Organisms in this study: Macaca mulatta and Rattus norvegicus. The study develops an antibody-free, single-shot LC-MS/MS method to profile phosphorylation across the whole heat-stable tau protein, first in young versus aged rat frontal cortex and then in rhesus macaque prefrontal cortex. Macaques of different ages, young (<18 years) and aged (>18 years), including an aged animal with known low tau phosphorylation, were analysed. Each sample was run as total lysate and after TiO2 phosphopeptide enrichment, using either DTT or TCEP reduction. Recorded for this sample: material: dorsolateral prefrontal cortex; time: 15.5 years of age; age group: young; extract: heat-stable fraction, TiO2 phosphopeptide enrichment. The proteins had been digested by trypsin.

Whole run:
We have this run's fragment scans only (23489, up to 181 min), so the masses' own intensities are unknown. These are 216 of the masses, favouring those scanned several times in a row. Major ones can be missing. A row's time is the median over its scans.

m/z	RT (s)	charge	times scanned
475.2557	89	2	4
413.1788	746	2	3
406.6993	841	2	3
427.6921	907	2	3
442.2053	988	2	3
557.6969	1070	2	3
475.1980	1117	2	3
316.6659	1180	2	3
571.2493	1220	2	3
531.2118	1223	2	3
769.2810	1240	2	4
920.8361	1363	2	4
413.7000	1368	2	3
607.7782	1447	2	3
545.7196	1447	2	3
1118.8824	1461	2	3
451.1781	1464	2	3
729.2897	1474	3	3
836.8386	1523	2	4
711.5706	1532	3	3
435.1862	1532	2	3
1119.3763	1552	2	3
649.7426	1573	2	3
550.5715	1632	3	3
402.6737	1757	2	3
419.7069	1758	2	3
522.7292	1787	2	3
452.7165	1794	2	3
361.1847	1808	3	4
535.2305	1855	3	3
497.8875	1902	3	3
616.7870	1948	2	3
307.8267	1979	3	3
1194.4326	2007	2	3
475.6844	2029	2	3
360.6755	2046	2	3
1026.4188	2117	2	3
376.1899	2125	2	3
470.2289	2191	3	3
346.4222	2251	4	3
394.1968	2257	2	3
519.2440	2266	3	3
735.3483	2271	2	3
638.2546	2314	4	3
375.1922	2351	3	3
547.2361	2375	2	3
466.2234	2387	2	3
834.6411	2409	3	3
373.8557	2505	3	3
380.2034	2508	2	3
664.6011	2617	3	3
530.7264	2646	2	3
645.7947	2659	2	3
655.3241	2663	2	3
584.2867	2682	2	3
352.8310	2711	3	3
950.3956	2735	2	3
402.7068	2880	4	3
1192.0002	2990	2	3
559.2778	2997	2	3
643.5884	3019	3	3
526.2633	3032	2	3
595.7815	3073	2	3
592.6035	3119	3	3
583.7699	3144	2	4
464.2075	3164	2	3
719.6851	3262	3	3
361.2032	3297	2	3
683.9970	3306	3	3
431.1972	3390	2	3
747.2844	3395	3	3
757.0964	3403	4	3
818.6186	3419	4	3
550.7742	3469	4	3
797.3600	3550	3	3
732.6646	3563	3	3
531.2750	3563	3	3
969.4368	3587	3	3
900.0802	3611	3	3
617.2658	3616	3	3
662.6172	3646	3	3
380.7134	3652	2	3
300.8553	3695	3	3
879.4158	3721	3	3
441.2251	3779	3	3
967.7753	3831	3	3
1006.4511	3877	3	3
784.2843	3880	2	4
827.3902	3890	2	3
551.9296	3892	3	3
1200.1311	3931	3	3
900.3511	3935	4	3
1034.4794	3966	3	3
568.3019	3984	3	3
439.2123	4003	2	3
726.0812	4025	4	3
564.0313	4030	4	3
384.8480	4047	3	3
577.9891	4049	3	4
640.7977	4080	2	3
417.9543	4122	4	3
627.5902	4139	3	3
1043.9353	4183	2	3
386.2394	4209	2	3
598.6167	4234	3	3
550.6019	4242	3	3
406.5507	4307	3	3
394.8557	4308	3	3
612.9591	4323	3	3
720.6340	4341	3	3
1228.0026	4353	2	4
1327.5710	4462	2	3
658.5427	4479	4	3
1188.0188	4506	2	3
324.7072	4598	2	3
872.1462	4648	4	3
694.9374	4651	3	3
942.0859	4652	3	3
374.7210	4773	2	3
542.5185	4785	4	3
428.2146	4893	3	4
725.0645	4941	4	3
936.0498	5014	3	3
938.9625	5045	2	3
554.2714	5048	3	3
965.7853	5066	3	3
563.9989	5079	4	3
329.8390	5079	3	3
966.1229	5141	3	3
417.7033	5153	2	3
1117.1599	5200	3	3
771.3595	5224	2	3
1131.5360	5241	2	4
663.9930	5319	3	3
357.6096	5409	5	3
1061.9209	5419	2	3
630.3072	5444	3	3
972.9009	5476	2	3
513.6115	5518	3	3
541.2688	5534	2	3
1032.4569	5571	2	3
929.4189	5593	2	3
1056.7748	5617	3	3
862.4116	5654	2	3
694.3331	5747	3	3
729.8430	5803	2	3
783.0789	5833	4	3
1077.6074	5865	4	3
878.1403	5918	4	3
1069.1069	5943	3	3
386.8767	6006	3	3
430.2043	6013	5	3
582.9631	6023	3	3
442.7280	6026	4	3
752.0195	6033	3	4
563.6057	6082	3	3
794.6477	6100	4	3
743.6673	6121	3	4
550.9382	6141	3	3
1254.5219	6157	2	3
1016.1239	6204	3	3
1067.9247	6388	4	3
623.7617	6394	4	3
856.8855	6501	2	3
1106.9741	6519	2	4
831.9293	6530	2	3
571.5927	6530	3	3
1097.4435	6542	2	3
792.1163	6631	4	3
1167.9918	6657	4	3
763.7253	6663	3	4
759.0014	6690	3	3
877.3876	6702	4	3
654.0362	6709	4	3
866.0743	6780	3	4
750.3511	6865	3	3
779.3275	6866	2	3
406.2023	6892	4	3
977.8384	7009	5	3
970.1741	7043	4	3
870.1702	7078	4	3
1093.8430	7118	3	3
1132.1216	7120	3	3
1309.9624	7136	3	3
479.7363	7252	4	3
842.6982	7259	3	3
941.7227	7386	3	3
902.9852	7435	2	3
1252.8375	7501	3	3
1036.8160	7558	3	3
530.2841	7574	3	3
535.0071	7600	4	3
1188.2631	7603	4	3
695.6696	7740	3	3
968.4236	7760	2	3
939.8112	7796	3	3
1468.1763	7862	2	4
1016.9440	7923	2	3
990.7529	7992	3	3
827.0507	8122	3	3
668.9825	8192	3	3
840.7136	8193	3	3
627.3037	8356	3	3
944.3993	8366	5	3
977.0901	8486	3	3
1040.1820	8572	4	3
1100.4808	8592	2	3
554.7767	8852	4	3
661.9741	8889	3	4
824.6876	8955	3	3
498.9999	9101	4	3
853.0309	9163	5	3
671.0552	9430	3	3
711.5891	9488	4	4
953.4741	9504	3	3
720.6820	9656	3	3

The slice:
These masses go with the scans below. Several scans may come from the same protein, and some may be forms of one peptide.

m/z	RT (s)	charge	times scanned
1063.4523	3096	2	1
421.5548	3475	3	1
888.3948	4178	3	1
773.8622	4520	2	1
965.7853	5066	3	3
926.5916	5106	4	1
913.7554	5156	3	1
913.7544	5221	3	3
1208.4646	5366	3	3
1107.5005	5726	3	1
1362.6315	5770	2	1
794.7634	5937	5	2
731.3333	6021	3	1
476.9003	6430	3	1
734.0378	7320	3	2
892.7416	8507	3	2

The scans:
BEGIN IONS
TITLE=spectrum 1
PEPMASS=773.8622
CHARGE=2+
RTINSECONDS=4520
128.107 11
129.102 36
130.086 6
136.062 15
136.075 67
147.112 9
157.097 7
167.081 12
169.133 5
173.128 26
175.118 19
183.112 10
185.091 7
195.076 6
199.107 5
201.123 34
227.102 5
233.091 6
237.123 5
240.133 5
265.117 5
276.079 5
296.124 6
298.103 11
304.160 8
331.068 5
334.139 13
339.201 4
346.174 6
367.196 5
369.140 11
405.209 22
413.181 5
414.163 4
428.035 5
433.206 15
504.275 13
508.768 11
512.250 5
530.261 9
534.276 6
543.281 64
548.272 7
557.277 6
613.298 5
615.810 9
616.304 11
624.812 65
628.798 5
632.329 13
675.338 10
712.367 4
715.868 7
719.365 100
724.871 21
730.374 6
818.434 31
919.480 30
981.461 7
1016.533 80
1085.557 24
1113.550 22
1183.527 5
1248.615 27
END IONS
Top candidate: VTYS[+79.9663]PTVSQVTER (99%)
From: Ankyrin-1 (ANK1, A0A5F7ZG76)
Ion assignments:
imm. Y	136.075
a2	173.128
y1	175.118
b2-18	183.112
int(PT)	199.107
b2	201.123
int(TY-28)	237.123
int(TY)	265.117
y2	304.160
int(YS[+79.9663])	331.068
b3-18	346.174
y3	405.209
b4-98	433.206
y4	504.275
y9^2+	508.768
b5-98	530.261
y10-98^2+	543.281
y11-98^2+	624.812
y5	632.329
y12-98^2+	675.338
y6	719.365
precursor-98^2+	724.871
b7-98	730.374
y7	818.434
y8	919.480
y9	1016.533
y10-98	1085.557
y10	1183.527
y11-98	1248.615

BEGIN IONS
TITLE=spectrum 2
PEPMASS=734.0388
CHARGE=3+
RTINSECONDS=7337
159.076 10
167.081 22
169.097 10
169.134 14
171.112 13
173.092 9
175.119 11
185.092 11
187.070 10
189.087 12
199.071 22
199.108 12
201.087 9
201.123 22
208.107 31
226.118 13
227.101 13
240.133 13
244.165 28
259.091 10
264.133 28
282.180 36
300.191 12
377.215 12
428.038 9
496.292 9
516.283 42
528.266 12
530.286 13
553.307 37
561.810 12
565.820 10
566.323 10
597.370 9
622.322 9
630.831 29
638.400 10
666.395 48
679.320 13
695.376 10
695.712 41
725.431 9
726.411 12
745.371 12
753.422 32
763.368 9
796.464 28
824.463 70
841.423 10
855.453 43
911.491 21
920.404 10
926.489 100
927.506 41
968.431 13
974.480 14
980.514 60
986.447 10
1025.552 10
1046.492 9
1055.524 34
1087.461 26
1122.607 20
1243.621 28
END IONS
Top candidate: RLPEGISASS[+79.9663]PVAEEHSLIK (98%)
From: Dystrobrevin alpha (DTNA, F7ELA6)
Ion assignments:
b3-18^2+	175.119
b4-17^2+	240.133
b7^2+	377.215
b5	553.307
y10^2+	561.810
y5	597.370
a6	638.400
b6	666.395
a7	725.431
y6	726.411
b7	753.422
a8	796.464
b8	824.463
y7	855.453
b9	911.491
y8	926.489
b10-98	980.514
y9	1025.552
y10	1122.607

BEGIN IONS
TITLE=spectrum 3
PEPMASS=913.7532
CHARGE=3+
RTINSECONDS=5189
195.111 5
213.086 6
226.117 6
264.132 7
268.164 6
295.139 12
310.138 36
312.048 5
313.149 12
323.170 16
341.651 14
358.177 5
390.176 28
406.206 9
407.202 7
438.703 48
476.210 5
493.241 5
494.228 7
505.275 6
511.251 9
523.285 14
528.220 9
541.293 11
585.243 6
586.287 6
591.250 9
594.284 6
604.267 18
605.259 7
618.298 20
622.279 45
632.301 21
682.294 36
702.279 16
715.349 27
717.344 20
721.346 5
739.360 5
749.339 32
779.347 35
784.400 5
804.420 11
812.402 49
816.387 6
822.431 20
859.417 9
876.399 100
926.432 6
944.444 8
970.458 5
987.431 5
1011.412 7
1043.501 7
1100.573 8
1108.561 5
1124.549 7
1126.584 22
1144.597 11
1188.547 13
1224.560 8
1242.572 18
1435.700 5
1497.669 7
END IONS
Top candidate: ATLGPTPTT[+79.9663]PPQPPDPSQPPPGPM[+15.9949]QH (65%); else ATLGPTPT[+79.9663]TPPQPPDPSQPPPGPM[+15.9949]QH (15%); else ATLGPT[+79.9663]PTTPPQPPDPSQPPPGPM[+15.9949]QH (5%)
The doubt is over which residue is modified.
From: E3 ubiquitin-protein ligase PPP1R11 (PPP1R11, Q5TM51)
Ion assignments for the leading candidate:
int(PP)	195.111
int(PD)	213.086
int(PQ)	226.117
b3-18	268.164
int(PSQ-18)	295.139
int(PPD)	310.138
int(PSQ)	313.149
int(PPQ)	323.170
y6^2+	341.651
y7-64^2+	358.177
y7^2+	390.176
y8^2+	438.703
b6-18	523.285
y4	528.220
b6	541.293
y5	585.243
y6-64	618.298
int(PPDPSQ)	622.279
int(PPQPPD)	632.301
y6	682.294
int(PTT[+79.9663]PPQ)	702.279
y7-64	715.349
y14-64^2+	717.344
y14^2+	749.339
y7	779.347
y8-64	812.402
b9-98	822.431
y8	876.399
y9-17	987.431
y11-64	1124.549
b12-98	1144.597
y11	1188.547
b12-18	1224.560
b12	1242.572
y14	1497.669

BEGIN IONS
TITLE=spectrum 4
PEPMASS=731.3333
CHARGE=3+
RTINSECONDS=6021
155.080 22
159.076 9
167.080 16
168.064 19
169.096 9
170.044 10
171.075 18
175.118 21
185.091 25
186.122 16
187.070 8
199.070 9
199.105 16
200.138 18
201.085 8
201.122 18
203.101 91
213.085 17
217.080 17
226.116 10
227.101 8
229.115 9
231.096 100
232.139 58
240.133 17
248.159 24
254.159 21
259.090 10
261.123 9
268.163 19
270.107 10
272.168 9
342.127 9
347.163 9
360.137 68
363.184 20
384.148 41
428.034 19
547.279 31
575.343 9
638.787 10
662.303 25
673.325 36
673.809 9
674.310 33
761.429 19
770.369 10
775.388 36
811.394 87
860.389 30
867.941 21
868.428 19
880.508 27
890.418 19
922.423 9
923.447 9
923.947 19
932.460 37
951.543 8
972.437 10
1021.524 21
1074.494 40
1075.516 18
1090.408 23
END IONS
Top candidate: TEELPRPQS[+79.9663]PSDLDSLDGR (99%)
From: Atrophin 1 (Atn1, A0ABK0M558, Rattus norvegicus)
Ion assignments:
int(PS-18)	167.080
y1	175.118
int(PS)	185.091
int(SL)	201.122
a2	203.101
b2-18	213.085
int(PQ)	226.116
int(DL)	229.115
b2	231.096
y2	232.139
int(PR)	254.159
int(EE)	259.090
b3-18	342.127
y3	347.163
b3	360.137
y5	547.279
y6	662.303
y7	775.388
y15-98^2+	811.394
y15^2+	860.389
y16-98^2+	867.941
y8	890.418
y17-98^2+	932.460
y17-18^2+	972.437
y10	1074.494

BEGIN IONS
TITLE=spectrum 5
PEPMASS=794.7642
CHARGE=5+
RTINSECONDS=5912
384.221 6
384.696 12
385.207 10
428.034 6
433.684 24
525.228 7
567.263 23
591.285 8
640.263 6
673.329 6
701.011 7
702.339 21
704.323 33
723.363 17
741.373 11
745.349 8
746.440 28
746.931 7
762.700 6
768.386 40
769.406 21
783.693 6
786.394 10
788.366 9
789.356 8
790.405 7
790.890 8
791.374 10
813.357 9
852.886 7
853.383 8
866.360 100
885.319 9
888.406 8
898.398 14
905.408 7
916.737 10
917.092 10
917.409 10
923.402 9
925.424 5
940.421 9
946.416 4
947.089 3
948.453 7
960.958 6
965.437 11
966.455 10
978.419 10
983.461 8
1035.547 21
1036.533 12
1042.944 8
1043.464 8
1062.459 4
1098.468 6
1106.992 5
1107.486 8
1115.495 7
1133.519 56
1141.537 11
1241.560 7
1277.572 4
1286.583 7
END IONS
Top candidate: HEPVQPSAHHSAEPAEAGKAETSEGSGSAPAVPEASAS[+79.9663]PK (85%); else HEPVQPSAHHSAEPAEAGKAETSEGSGSAPAVPEAS[+79.9663]ASPK (5%)
The doubt is over which residue is modified.
From: Methyl-CpG-binding protein 2 (MECP2, I2CX16)
Ion assignments for the leading candidate:
y4-98	384.221
y8-98^2+	384.696
y8^2+	433.684
y11^2+	567.263
b5	591.285
y6	640.263
b13^2+	704.323
y8-98	768.386
b23^3+	783.693
b15^2+	788.366
b16^2+	852.886
b16^2+ isotope	853.383
y8	866.360
b17^2+	888.406
b29^3+	946.416
y9	965.437
b9	983.461
y11-98	1035.547
y11-18	1115.495
y11	1133.519

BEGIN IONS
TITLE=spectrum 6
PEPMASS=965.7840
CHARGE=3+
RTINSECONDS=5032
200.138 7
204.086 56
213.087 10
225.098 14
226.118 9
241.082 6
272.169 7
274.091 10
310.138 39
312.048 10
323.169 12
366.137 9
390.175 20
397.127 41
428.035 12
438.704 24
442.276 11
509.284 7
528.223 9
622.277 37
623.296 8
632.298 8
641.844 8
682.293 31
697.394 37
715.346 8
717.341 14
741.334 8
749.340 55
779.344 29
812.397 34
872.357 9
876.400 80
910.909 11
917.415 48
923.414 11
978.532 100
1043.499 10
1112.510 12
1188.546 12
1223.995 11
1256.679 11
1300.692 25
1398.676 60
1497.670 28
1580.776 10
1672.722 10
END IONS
Top candidate: RATLGPTPTT[+79.9663]PPQPPDPSQPPPGPM[+15.9949]QH (70%); else RATLGPTPT[+79.9663]TPPQPPDPSQPPPGPM[+15.9949]QH (20%)
The doubt is over which residue is modified.
From: E3 ubiquitin-protein ligase PPP1R11 (PPP1R11, Q5TM51)
Ion assignments for the leading candidate:
int(PD)	213.087
int(PQ)	226.118
int(PPD)	310.138
int(PPQ)	323.169
y7^2+	390.175
y8^2+	438.704
b4	442.276
y4	528.223
int(PPDPSQ)	622.277
int(PPQPPD)	632.298
y6	682.293
b7	697.394
y7-64	715.346
y14-64^2+	717.341
y14^2+	749.340
y7	779.344
y8-64	812.397
y8	876.400
b10-98	978.532
y11	1188.546
b13-98	1300.692
b13	1398.676
y14	1497.670

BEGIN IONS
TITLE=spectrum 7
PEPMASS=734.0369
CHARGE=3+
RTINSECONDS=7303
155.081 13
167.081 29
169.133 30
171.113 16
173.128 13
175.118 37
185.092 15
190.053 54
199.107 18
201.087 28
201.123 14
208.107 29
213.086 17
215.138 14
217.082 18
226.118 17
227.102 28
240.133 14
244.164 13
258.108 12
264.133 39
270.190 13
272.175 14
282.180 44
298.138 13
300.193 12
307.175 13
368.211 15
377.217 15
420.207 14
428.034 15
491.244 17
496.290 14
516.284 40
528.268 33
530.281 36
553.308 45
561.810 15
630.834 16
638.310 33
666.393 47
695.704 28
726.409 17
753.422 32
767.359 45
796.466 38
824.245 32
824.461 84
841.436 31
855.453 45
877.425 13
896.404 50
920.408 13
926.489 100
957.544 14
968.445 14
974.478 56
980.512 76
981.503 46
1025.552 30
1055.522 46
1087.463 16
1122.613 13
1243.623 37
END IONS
The same precursor as scan 2. The peaks in common include scan 2's b7^2+, b8, y6, y7, y8, y9, y10 and y10^2+.
Top candidate: RLPEGISASS[+79.9663]PVAEEHSLIK (75%); else RLPEGISAS[+79.9663]SPVAEEHSLIK (25%)
The doubt is over which residue is modified.
From: Dystrobrevin alpha (DTNA, F7ELA6)
Ion assignments for the leading candidate:
b3-18^2+	175.118
b4-17^2+	240.133
b2	270.190
b7-18^2+	368.211
b7^2+	377.217
b4	496.290
b5	553.308
y10^2+	561.810
b6	666.393
y6	726.409
b7	753.422
a8	796.466
b8	824.461
y7	855.453
y8	926.489
b10-98	980.512
y9	1025.552
y10	1122.613

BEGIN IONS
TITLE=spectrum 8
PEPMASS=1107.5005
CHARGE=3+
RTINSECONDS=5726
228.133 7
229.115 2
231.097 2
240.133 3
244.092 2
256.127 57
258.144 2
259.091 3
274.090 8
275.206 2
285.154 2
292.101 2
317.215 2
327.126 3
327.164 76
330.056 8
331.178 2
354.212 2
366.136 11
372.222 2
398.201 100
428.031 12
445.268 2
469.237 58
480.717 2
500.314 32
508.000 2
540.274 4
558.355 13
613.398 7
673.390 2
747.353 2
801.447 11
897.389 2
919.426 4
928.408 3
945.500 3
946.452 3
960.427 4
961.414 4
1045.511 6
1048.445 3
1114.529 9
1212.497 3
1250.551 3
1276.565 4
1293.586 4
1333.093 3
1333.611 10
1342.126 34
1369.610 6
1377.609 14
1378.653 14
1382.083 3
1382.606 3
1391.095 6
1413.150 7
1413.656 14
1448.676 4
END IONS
Top candidate: [+42.0106]-AAAAAAAPSGGGGGGEEERLEEKS[+79.9663]EDQDLQGLK (85%)
From: Methyl-CpG-binding protein 2 (MECP2, I2CX16)
Ion assignments:
a3	228.133
int(DL)	229.115
int(EE-28)	231.097
int(AAP)	240.133
int(DQ)	244.092
b3	256.127
int(EK)	258.144
int(EE)	259.091
int(AAAA)	285.154
y3	317.215
b4	327.164
b5	398.201
y4	445.268
b6	469.237
b7	540.274
y5	558.355
y6	673.390
y7	801.447
y9	1045.511
y10-98	1114.529
y10	1212.497
y25-98^2+	1293.586
b28-98^2+	1333.093
y26-98^2+	1342.126
y27-98^2+	1377.609
b28^2+	1382.083
y26-17^2+	1382.606
y26^2+	1391.095
y28-98^2+	1413.150
y28-98^2+ isotope	1413.656
y29-98^2+	1448.676

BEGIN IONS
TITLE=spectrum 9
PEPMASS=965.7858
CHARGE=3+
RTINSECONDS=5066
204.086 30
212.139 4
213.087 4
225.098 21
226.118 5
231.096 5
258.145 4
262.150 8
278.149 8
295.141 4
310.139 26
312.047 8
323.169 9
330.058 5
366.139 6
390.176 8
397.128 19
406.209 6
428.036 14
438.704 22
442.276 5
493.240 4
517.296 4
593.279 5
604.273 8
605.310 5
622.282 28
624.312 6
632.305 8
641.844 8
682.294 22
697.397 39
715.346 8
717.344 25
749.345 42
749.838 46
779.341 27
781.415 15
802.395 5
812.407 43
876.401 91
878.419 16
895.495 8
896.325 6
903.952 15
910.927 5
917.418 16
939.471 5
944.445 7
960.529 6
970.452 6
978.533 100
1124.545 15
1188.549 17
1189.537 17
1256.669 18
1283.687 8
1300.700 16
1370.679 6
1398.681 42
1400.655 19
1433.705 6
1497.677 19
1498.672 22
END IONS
Top candidate: RATLGPTPTT[+79.9663]PPQPPDPSQPPPGPM[+15.9949]QH (90%)
From: E3 ubiquitin-protein ligase PPP1R11 (PPP1R11, Q5TM51)
Ion assignments:
int(PD)	213.087
int(PQ)	226.118
int(PPD)	310.139
int(PPQ)	323.169
y7^2+	390.176
y8^2+	438.704
b4	442.276
int(PPDPSQ)	622.282
int(PPQPPD)	632.305
y6	682.294
b7	697.397
y7-64	715.346
y14-64^2+	717.344
y14^2+	749.345
y7	779.341
y8-64	812.407
y8	876.401
b9	895.495
b10-98	978.533
y11-64	1124.545
y11	1188.549
b13-98	1300.700
a13	1370.679
b13	1398.681
y14	1497.677
y14 isotope	1498.672

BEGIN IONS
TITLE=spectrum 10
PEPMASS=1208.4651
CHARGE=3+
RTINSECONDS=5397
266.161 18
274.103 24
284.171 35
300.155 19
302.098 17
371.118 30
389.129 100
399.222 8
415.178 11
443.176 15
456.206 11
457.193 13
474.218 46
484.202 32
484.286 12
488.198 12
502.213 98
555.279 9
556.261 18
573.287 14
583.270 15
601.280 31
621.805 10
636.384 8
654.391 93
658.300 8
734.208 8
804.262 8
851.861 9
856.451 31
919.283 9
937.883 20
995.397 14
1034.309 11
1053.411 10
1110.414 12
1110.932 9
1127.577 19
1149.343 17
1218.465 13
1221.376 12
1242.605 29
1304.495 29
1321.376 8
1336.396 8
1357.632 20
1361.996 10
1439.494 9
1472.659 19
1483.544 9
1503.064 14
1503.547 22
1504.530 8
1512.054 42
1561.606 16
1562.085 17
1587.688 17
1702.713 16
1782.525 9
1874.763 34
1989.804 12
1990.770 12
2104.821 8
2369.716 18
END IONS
Top candidate: SDADLVGGGEDGDTDDDDGDDDDDDRDSDGLSIHK (99%)
From: Receptor-type tyrosine-protein phosphatase zeta (PTPRZ1, F7DJJ9)
Ion assignments:
y2-18	266.161
b3	274.103
y2	284.171
int(ADL)	300.155
int(DAD)	302.098
b4-18	371.118
b4	389.129
int(ADLV)	399.222
int(DADL)	415.178
a5	474.218
b5-18	484.202
y4	484.286
b5	502.213
a6	573.287
b6-18	583.270
b6	601.280
y11^2+	621.805
y6-18	636.384
y6	654.391
b7	658.300
y15^2+	851.861
y8	856.451
y17^2+	937.883
y18^2+	995.397
y20^2+	1110.414
y10	1127.577
y22^2+	1218.465
y11	1242.605
y24^2+	1304.495
y12	1357.632
y25^2+	1361.996
y13	1472.659
y28^2+	1483.544
y29-17^2+	1503.547
y29^2+	1512.054
y14	1587.688
y15	1702.713
y17	1874.763
y18	1989.804
y19	2104.821

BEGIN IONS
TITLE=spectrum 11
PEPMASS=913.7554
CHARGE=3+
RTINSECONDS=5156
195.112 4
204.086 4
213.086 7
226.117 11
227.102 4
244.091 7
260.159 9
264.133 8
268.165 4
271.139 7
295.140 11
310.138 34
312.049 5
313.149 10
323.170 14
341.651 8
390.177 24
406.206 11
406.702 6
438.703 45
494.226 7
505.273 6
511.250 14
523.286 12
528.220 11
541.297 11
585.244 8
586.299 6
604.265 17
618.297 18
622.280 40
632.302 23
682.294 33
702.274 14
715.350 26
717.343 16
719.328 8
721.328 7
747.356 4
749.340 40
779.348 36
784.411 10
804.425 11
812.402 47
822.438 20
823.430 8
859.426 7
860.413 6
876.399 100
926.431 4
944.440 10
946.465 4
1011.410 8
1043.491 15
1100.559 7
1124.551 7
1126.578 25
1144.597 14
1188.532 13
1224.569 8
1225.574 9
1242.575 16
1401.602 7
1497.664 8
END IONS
Relative to scan 9, this peptide measures about 156.09 Da lighter. The peaks in common include scan 9's y6, y7, y7^2+, y8, y8^2+, y11, y14 and y14^2+. Moved by the same mass: that scan's b7 to 541.297 (b6 here), b13 to 1242.575 (b12 here).
Top candidate: ATLGPTPTT[+79.9663]PPQPPDPSQPPPGPM[+15.9949]QH (65%); else ATLGPTPT[+79.9663]TPPQPPDPSQPPPGPM[+15.9949]QH (20%)
The doubt is over which residue is modified.
From: E3 ubiquitin-protein ligase PPP1R11 (PPP1R11, Q5TM51)
Ion assignments for the leading candidate:
int(PP)	195.112
int(PD)	213.086
int(PQ)	226.117
b3-18	268.165
int(PSQ-18)	295.140
int(PPD)	310.138
int(PSQ)	313.149
int(PPQ)	323.170
y6^2+	341.651
y7^2+	390.177
y8-64^2+	406.702
y8^2+	438.703
int(PPDPS)	494.226
b6-18	523.286
y4	528.220
b6	541.297
y5	585.244
y6-64	618.297
int(PPDPSQ)	622.280
int(PPQPPD)	632.302
y6	682.294
y7-64	715.350
y14-64^2+	717.343
y14^2+	749.340
y7	779.348
y8-64	812.402
b9-98	822.438
y8	876.399
y11-64	1124.551
b12-98	1144.597
y11	1188.532
b12-18	1224.569
b12-18 isotope	1225.574
b12	1242.575
y14	1497.664

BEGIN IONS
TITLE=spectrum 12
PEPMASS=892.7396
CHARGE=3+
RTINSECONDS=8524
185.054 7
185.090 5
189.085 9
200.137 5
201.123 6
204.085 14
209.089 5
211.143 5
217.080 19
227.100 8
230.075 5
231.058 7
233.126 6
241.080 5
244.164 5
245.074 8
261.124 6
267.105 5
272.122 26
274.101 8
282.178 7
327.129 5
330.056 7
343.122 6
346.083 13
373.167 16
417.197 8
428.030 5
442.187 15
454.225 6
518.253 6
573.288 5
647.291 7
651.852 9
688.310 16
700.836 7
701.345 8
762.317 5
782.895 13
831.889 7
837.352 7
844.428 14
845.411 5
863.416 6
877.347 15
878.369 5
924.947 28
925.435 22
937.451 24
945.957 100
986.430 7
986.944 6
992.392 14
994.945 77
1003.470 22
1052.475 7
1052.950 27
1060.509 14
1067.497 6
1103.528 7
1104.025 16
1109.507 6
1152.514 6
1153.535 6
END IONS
Top candidate: VGDTSLDPNDFDFTVTGRGS[+79.9663]PSRR (45%); else VGDTSLDPNDFDFTVTGRGSPS[+79.9663]RR (30%); else VGDTSLDPNDFDFTVT[+79.9663]GRGSPSRR (5%); else VGDTSLDPNDFDFT[+79.9663]VTGRGSPSRR (5%)
The doubt is over which residue is modified.
From: Methyl-CpG-binding protein 2 (MECP2, I2CX16)
Ion assignments for the leading candidate:
int(PS)	185.090
int(TS)	189.085
int(SL)	201.123
int(DT)	217.080
int(ND)	230.075
b3	272.122
int(GDT)	274.101
int(DPN)	327.129
b4	373.167
int(DTSL)	417.197
b5-18	442.187
y9-18^2+	518.253
b6	573.288
y12-98^2+	651.852
b7	688.310
y12^2+	700.836
y14-98^2+	782.895
y14^2+	831.889
y17-98^2+	945.957
y17-17^2+	986.430
y17^2+	994.945
y18-98^2+	1003.470
y18^2+	1052.475
y20-98^2+	1103.528
y20-98^2+ isotope	1104.025
y20^2+	1152.514

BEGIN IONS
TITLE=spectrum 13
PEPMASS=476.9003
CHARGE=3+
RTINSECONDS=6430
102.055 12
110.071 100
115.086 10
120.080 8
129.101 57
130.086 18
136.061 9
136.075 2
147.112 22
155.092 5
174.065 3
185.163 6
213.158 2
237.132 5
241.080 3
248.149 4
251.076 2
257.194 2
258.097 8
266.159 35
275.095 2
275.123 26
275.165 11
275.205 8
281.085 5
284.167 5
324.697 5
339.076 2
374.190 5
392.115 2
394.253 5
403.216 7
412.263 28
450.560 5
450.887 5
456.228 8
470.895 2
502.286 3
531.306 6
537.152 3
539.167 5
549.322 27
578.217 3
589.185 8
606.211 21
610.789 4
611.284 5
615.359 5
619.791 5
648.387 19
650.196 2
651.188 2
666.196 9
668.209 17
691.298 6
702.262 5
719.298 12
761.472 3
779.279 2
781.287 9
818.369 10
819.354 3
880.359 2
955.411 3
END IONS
Top candidate: no peptide assigned

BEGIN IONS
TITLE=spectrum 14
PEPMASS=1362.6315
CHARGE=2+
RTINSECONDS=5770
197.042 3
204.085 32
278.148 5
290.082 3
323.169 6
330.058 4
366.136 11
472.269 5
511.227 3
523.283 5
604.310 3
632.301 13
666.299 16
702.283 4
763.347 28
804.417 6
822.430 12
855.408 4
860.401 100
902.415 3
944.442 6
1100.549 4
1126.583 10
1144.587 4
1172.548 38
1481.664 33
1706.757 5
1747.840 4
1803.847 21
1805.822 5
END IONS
Top candidate: ATLGPT[+79.9663]PTTPPQPPDPSQPPPGPMQH selected as M+1 (35%); else AT[+79.9663]LGPTPTTPPQPPDPSQPPPGPMQH selected as M+1 (30%); else ATLGPTPTT[+79.9663]PPQPPDPSQPPPGPMQH selected as M+1 (20%); else ATLGPTPT[+79.9663]TPPQPPDPSQPPPGPMQH selected as M+1 (5%)
The doubt is over which residue is modified.
From: E3 ubiquitin-protein ligase PPP1R11 (PPP1R11, Q5TM51)
Ion assignments for the leading candidate:
int(PPQ)	323.169
int(PGPMQ)	511.227
b6-98	523.283
int(PPQPPD)	632.301
y6	666.299
y7	763.347
b9-98	822.430
y8	860.401
y17^2+	902.415
y18-17^2+	944.442
b12-98	1144.587
y11	1172.548
y14	1481.664
y16	1706.757
y17	1803.847

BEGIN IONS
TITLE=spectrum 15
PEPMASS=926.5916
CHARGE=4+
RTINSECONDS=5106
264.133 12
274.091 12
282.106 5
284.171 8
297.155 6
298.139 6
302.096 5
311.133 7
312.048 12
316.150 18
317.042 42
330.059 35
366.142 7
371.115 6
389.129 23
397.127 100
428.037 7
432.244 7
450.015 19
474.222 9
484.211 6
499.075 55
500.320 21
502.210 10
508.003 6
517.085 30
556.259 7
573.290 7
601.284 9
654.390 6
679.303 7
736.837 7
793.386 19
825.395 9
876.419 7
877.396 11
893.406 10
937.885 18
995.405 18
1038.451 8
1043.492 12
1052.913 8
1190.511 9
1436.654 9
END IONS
Compared with scan 10, the neutral mass is about 79.96 Da heavier. The peaks in common include that scan's b4, b5, b6, y2, y6, y17^2+ and y18^2+.
Top candidate: SDADLVGGGEDGDT[+79.9663]DDDDGDDDDDDRDSDGLSIHK (90%)
From: Receptor-type tyrosine-protein phosphatase zeta (PTPRZ1, F7DJJ9)
Ion assignments:
y2	284.171
b4-18	371.115
b4	389.129
a5	474.222
b5-18	484.211
b5	502.210
a6	573.290
b6	601.284
y6	654.390
y13^2+	736.837
y17^2+	937.885
y18^2+	995.405
y19^2+	1052.913

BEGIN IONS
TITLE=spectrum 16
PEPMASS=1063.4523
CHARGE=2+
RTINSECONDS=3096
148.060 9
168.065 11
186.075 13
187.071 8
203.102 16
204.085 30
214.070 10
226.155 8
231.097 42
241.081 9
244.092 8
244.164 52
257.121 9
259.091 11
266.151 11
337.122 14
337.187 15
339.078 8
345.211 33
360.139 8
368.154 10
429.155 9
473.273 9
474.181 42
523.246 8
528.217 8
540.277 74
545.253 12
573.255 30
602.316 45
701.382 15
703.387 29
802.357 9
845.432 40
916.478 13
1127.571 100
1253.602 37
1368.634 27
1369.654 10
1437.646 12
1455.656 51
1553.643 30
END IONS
Top candidate: TEENVSDGS[+79.9663]PNAGSVEQTPK (99%)
From: Cyclin-dependent kinase inhibitor 1B (CDKN1B, A0A1D5RC88)
Ion assignments:
a2	203.102
y2-18	226.155
b2	231.097
int(EE-18)	241.081
int(EN)	244.092
y2	244.164
int(EE)	259.091
y3	345.211
b3	360.139
y4	473.273
b4	474.181
a5	545.253
b5	573.255
y5	602.316
y6	701.382
y8	845.432
y9	916.478
y11	1127.571
y13-98	1253.602
y14-98	1368.634
y15-98	1455.656
y15	1553.643

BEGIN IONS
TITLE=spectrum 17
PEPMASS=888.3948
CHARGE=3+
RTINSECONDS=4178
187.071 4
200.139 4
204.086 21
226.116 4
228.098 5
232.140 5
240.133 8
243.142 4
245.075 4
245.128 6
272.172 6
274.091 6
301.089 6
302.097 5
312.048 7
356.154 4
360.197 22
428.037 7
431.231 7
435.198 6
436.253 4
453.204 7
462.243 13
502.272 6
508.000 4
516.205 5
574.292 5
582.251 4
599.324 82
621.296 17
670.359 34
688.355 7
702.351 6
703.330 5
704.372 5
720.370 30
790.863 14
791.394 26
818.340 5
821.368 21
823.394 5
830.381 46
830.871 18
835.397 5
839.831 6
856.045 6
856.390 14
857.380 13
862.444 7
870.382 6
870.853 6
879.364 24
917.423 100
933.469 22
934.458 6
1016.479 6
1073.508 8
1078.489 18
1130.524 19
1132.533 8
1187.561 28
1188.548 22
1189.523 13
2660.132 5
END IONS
Top candidate: S[+79.9663]AAGSPPAVAAAGSGN[+0.9840]GAGGGVSC[+57.0215]APAAGAGR selected as M+1 (60%); else SAAGS[+79.9663]PPAVAAAGSGNGAGGGVSC[+57.0215]APAAGAGR selected as M+2 (25%); else S[+79.9663]AAGSPPAVAAAGSGNGAGGGVSC[+57.0215]APAAGAGR selected as M+2 (5%)
From: Glucocorticoid induced 1 (GLCCI1, A0A5F7ZX88)
Ion assignments for the leading candidate:
y2	232.140
int(APA)	240.133
b5-98	356.154
y4	360.197
y5	431.231
int(PPAVA)	436.253
b6-98	453.204
y6	502.272
y7	599.324
b8-98	621.296
y8	670.359
b9-98	720.370
b10-98	791.394
b9	818.340
y9	830.381
b11-98	862.444
y10	917.423
b12-98	933.469
y11	1016.479
y12	1073.508
y13	1130.524
y14	1187.561

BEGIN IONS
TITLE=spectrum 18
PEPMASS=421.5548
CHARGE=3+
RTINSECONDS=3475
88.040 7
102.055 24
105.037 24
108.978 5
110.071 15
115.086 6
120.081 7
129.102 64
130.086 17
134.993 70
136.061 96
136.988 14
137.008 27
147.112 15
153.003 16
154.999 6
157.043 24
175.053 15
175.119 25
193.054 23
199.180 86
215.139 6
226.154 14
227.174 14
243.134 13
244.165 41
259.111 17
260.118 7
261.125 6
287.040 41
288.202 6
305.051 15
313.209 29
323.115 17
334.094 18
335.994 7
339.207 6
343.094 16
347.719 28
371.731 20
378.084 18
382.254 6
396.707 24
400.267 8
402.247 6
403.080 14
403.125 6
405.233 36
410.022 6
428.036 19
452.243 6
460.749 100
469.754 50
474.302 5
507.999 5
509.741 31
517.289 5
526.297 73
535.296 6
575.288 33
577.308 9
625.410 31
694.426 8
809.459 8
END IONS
Top candidate: LLEDS[+79.9663]PKRPK (99%)
From: Heparin binding growth factor (HDGF, H9EWD6)
Ion assignments:
imm. D	88.040
imm. E	102.055
y1-18	129.102
y1-17	130.086
y1	147.112
a2	199.180
y2-18	226.154
b2	227.174
y2	244.165
y5^2+	313.209
y6-98^2+	347.719
y3-18	382.254
y6^2+	396.707
y3	400.267
y7-98^2+	405.233
y8-98^2+	469.754
y8-18^2+	509.741
y9-98^2+	526.297
y9^2+	575.288
y5	625.410
y6-98	694.426
y7-98	809.459

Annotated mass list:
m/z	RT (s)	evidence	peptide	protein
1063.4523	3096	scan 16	TEENVSDGS[+79.9663]PNAGSVEQTPK	CDKN1B
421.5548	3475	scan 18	LLEDS[+79.9663]PKRPK	HDGF
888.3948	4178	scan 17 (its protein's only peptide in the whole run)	S[+79.9663]AAGSPPAVAAAGSGN[+0.9840]GAGGGVSC[+57.0215]APAAGAGR selected as M+1 (modification uncertain)	GLCCI1 (rests on one peptide)
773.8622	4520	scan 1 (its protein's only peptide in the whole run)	VTYS[+79.9663]PTVSQVTER	ANK1 (rests on one peptide)
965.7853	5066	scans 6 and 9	RATLGPTPTT[+79.9663]PPQPPDPSQPPPGPM[+15.9949]QH	PPP1R11
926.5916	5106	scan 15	SDADLVGGGEDGDT[+79.9663]DDDDGDDDDDDRDSDGLSIHK	PTPRZ1
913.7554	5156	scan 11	ATLGPTPTT[+79.9663]PPQPPDPSQPPPGPM[+15.9949]QH (site uncertain)	PPP1R11
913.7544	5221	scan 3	ATLGPTPTT[+79.9663]PPQPPDPSQPPPGPM[+15.9949]QH (site uncertain)	PPP1R11
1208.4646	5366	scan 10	SDADLVGGGEDGDTDDDDGDDDDDDRDSDGLSIHK	PTPRZ1
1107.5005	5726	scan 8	[+42.0106]-AAAAAAAPSGGGGGGEEERLEEKS[+79.9663]EDQDLQGLK	MECP2
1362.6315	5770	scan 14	ATLGPT[+79.9663]PTTPPQPPDPSQPPPGPMQH selected as M+1 (site uncertain)	PPP1R11
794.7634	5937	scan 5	HEPVQPSAHHSAEPAEAGKAETSEGSGSAPAVPEASAS[+79.9663]PK (site uncertain)	MECP2
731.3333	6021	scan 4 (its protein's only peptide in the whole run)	TEELPRPQS[+79.9663]PSDLDSLDGR	Atn1 (rests on one peptide)
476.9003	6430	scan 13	unlabelled	-
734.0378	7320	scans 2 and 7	RLPEGISASS[+79.9663]PVAEEHSLIK	DTNA
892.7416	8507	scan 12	VGDTSLDPNDFDFTVTGRGS[+79.9663]PSRR (site uncertain)	MECP2

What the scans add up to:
- Scans 3, 6, 9, 11 and 14: 2 peptides of E3 ubiquitin-protein ligase PPP1R11 (PPP1R11, Q5TM51). These scans cover residues 100-126 of its 126 residues.
- Scans 5, 8 and 12: 3 peptides of Methyl-CpG-binding protein 2 (MECP2, I2CX16). These scans cover residues 2-34, 55-94 and 157-180 of its 498 residues.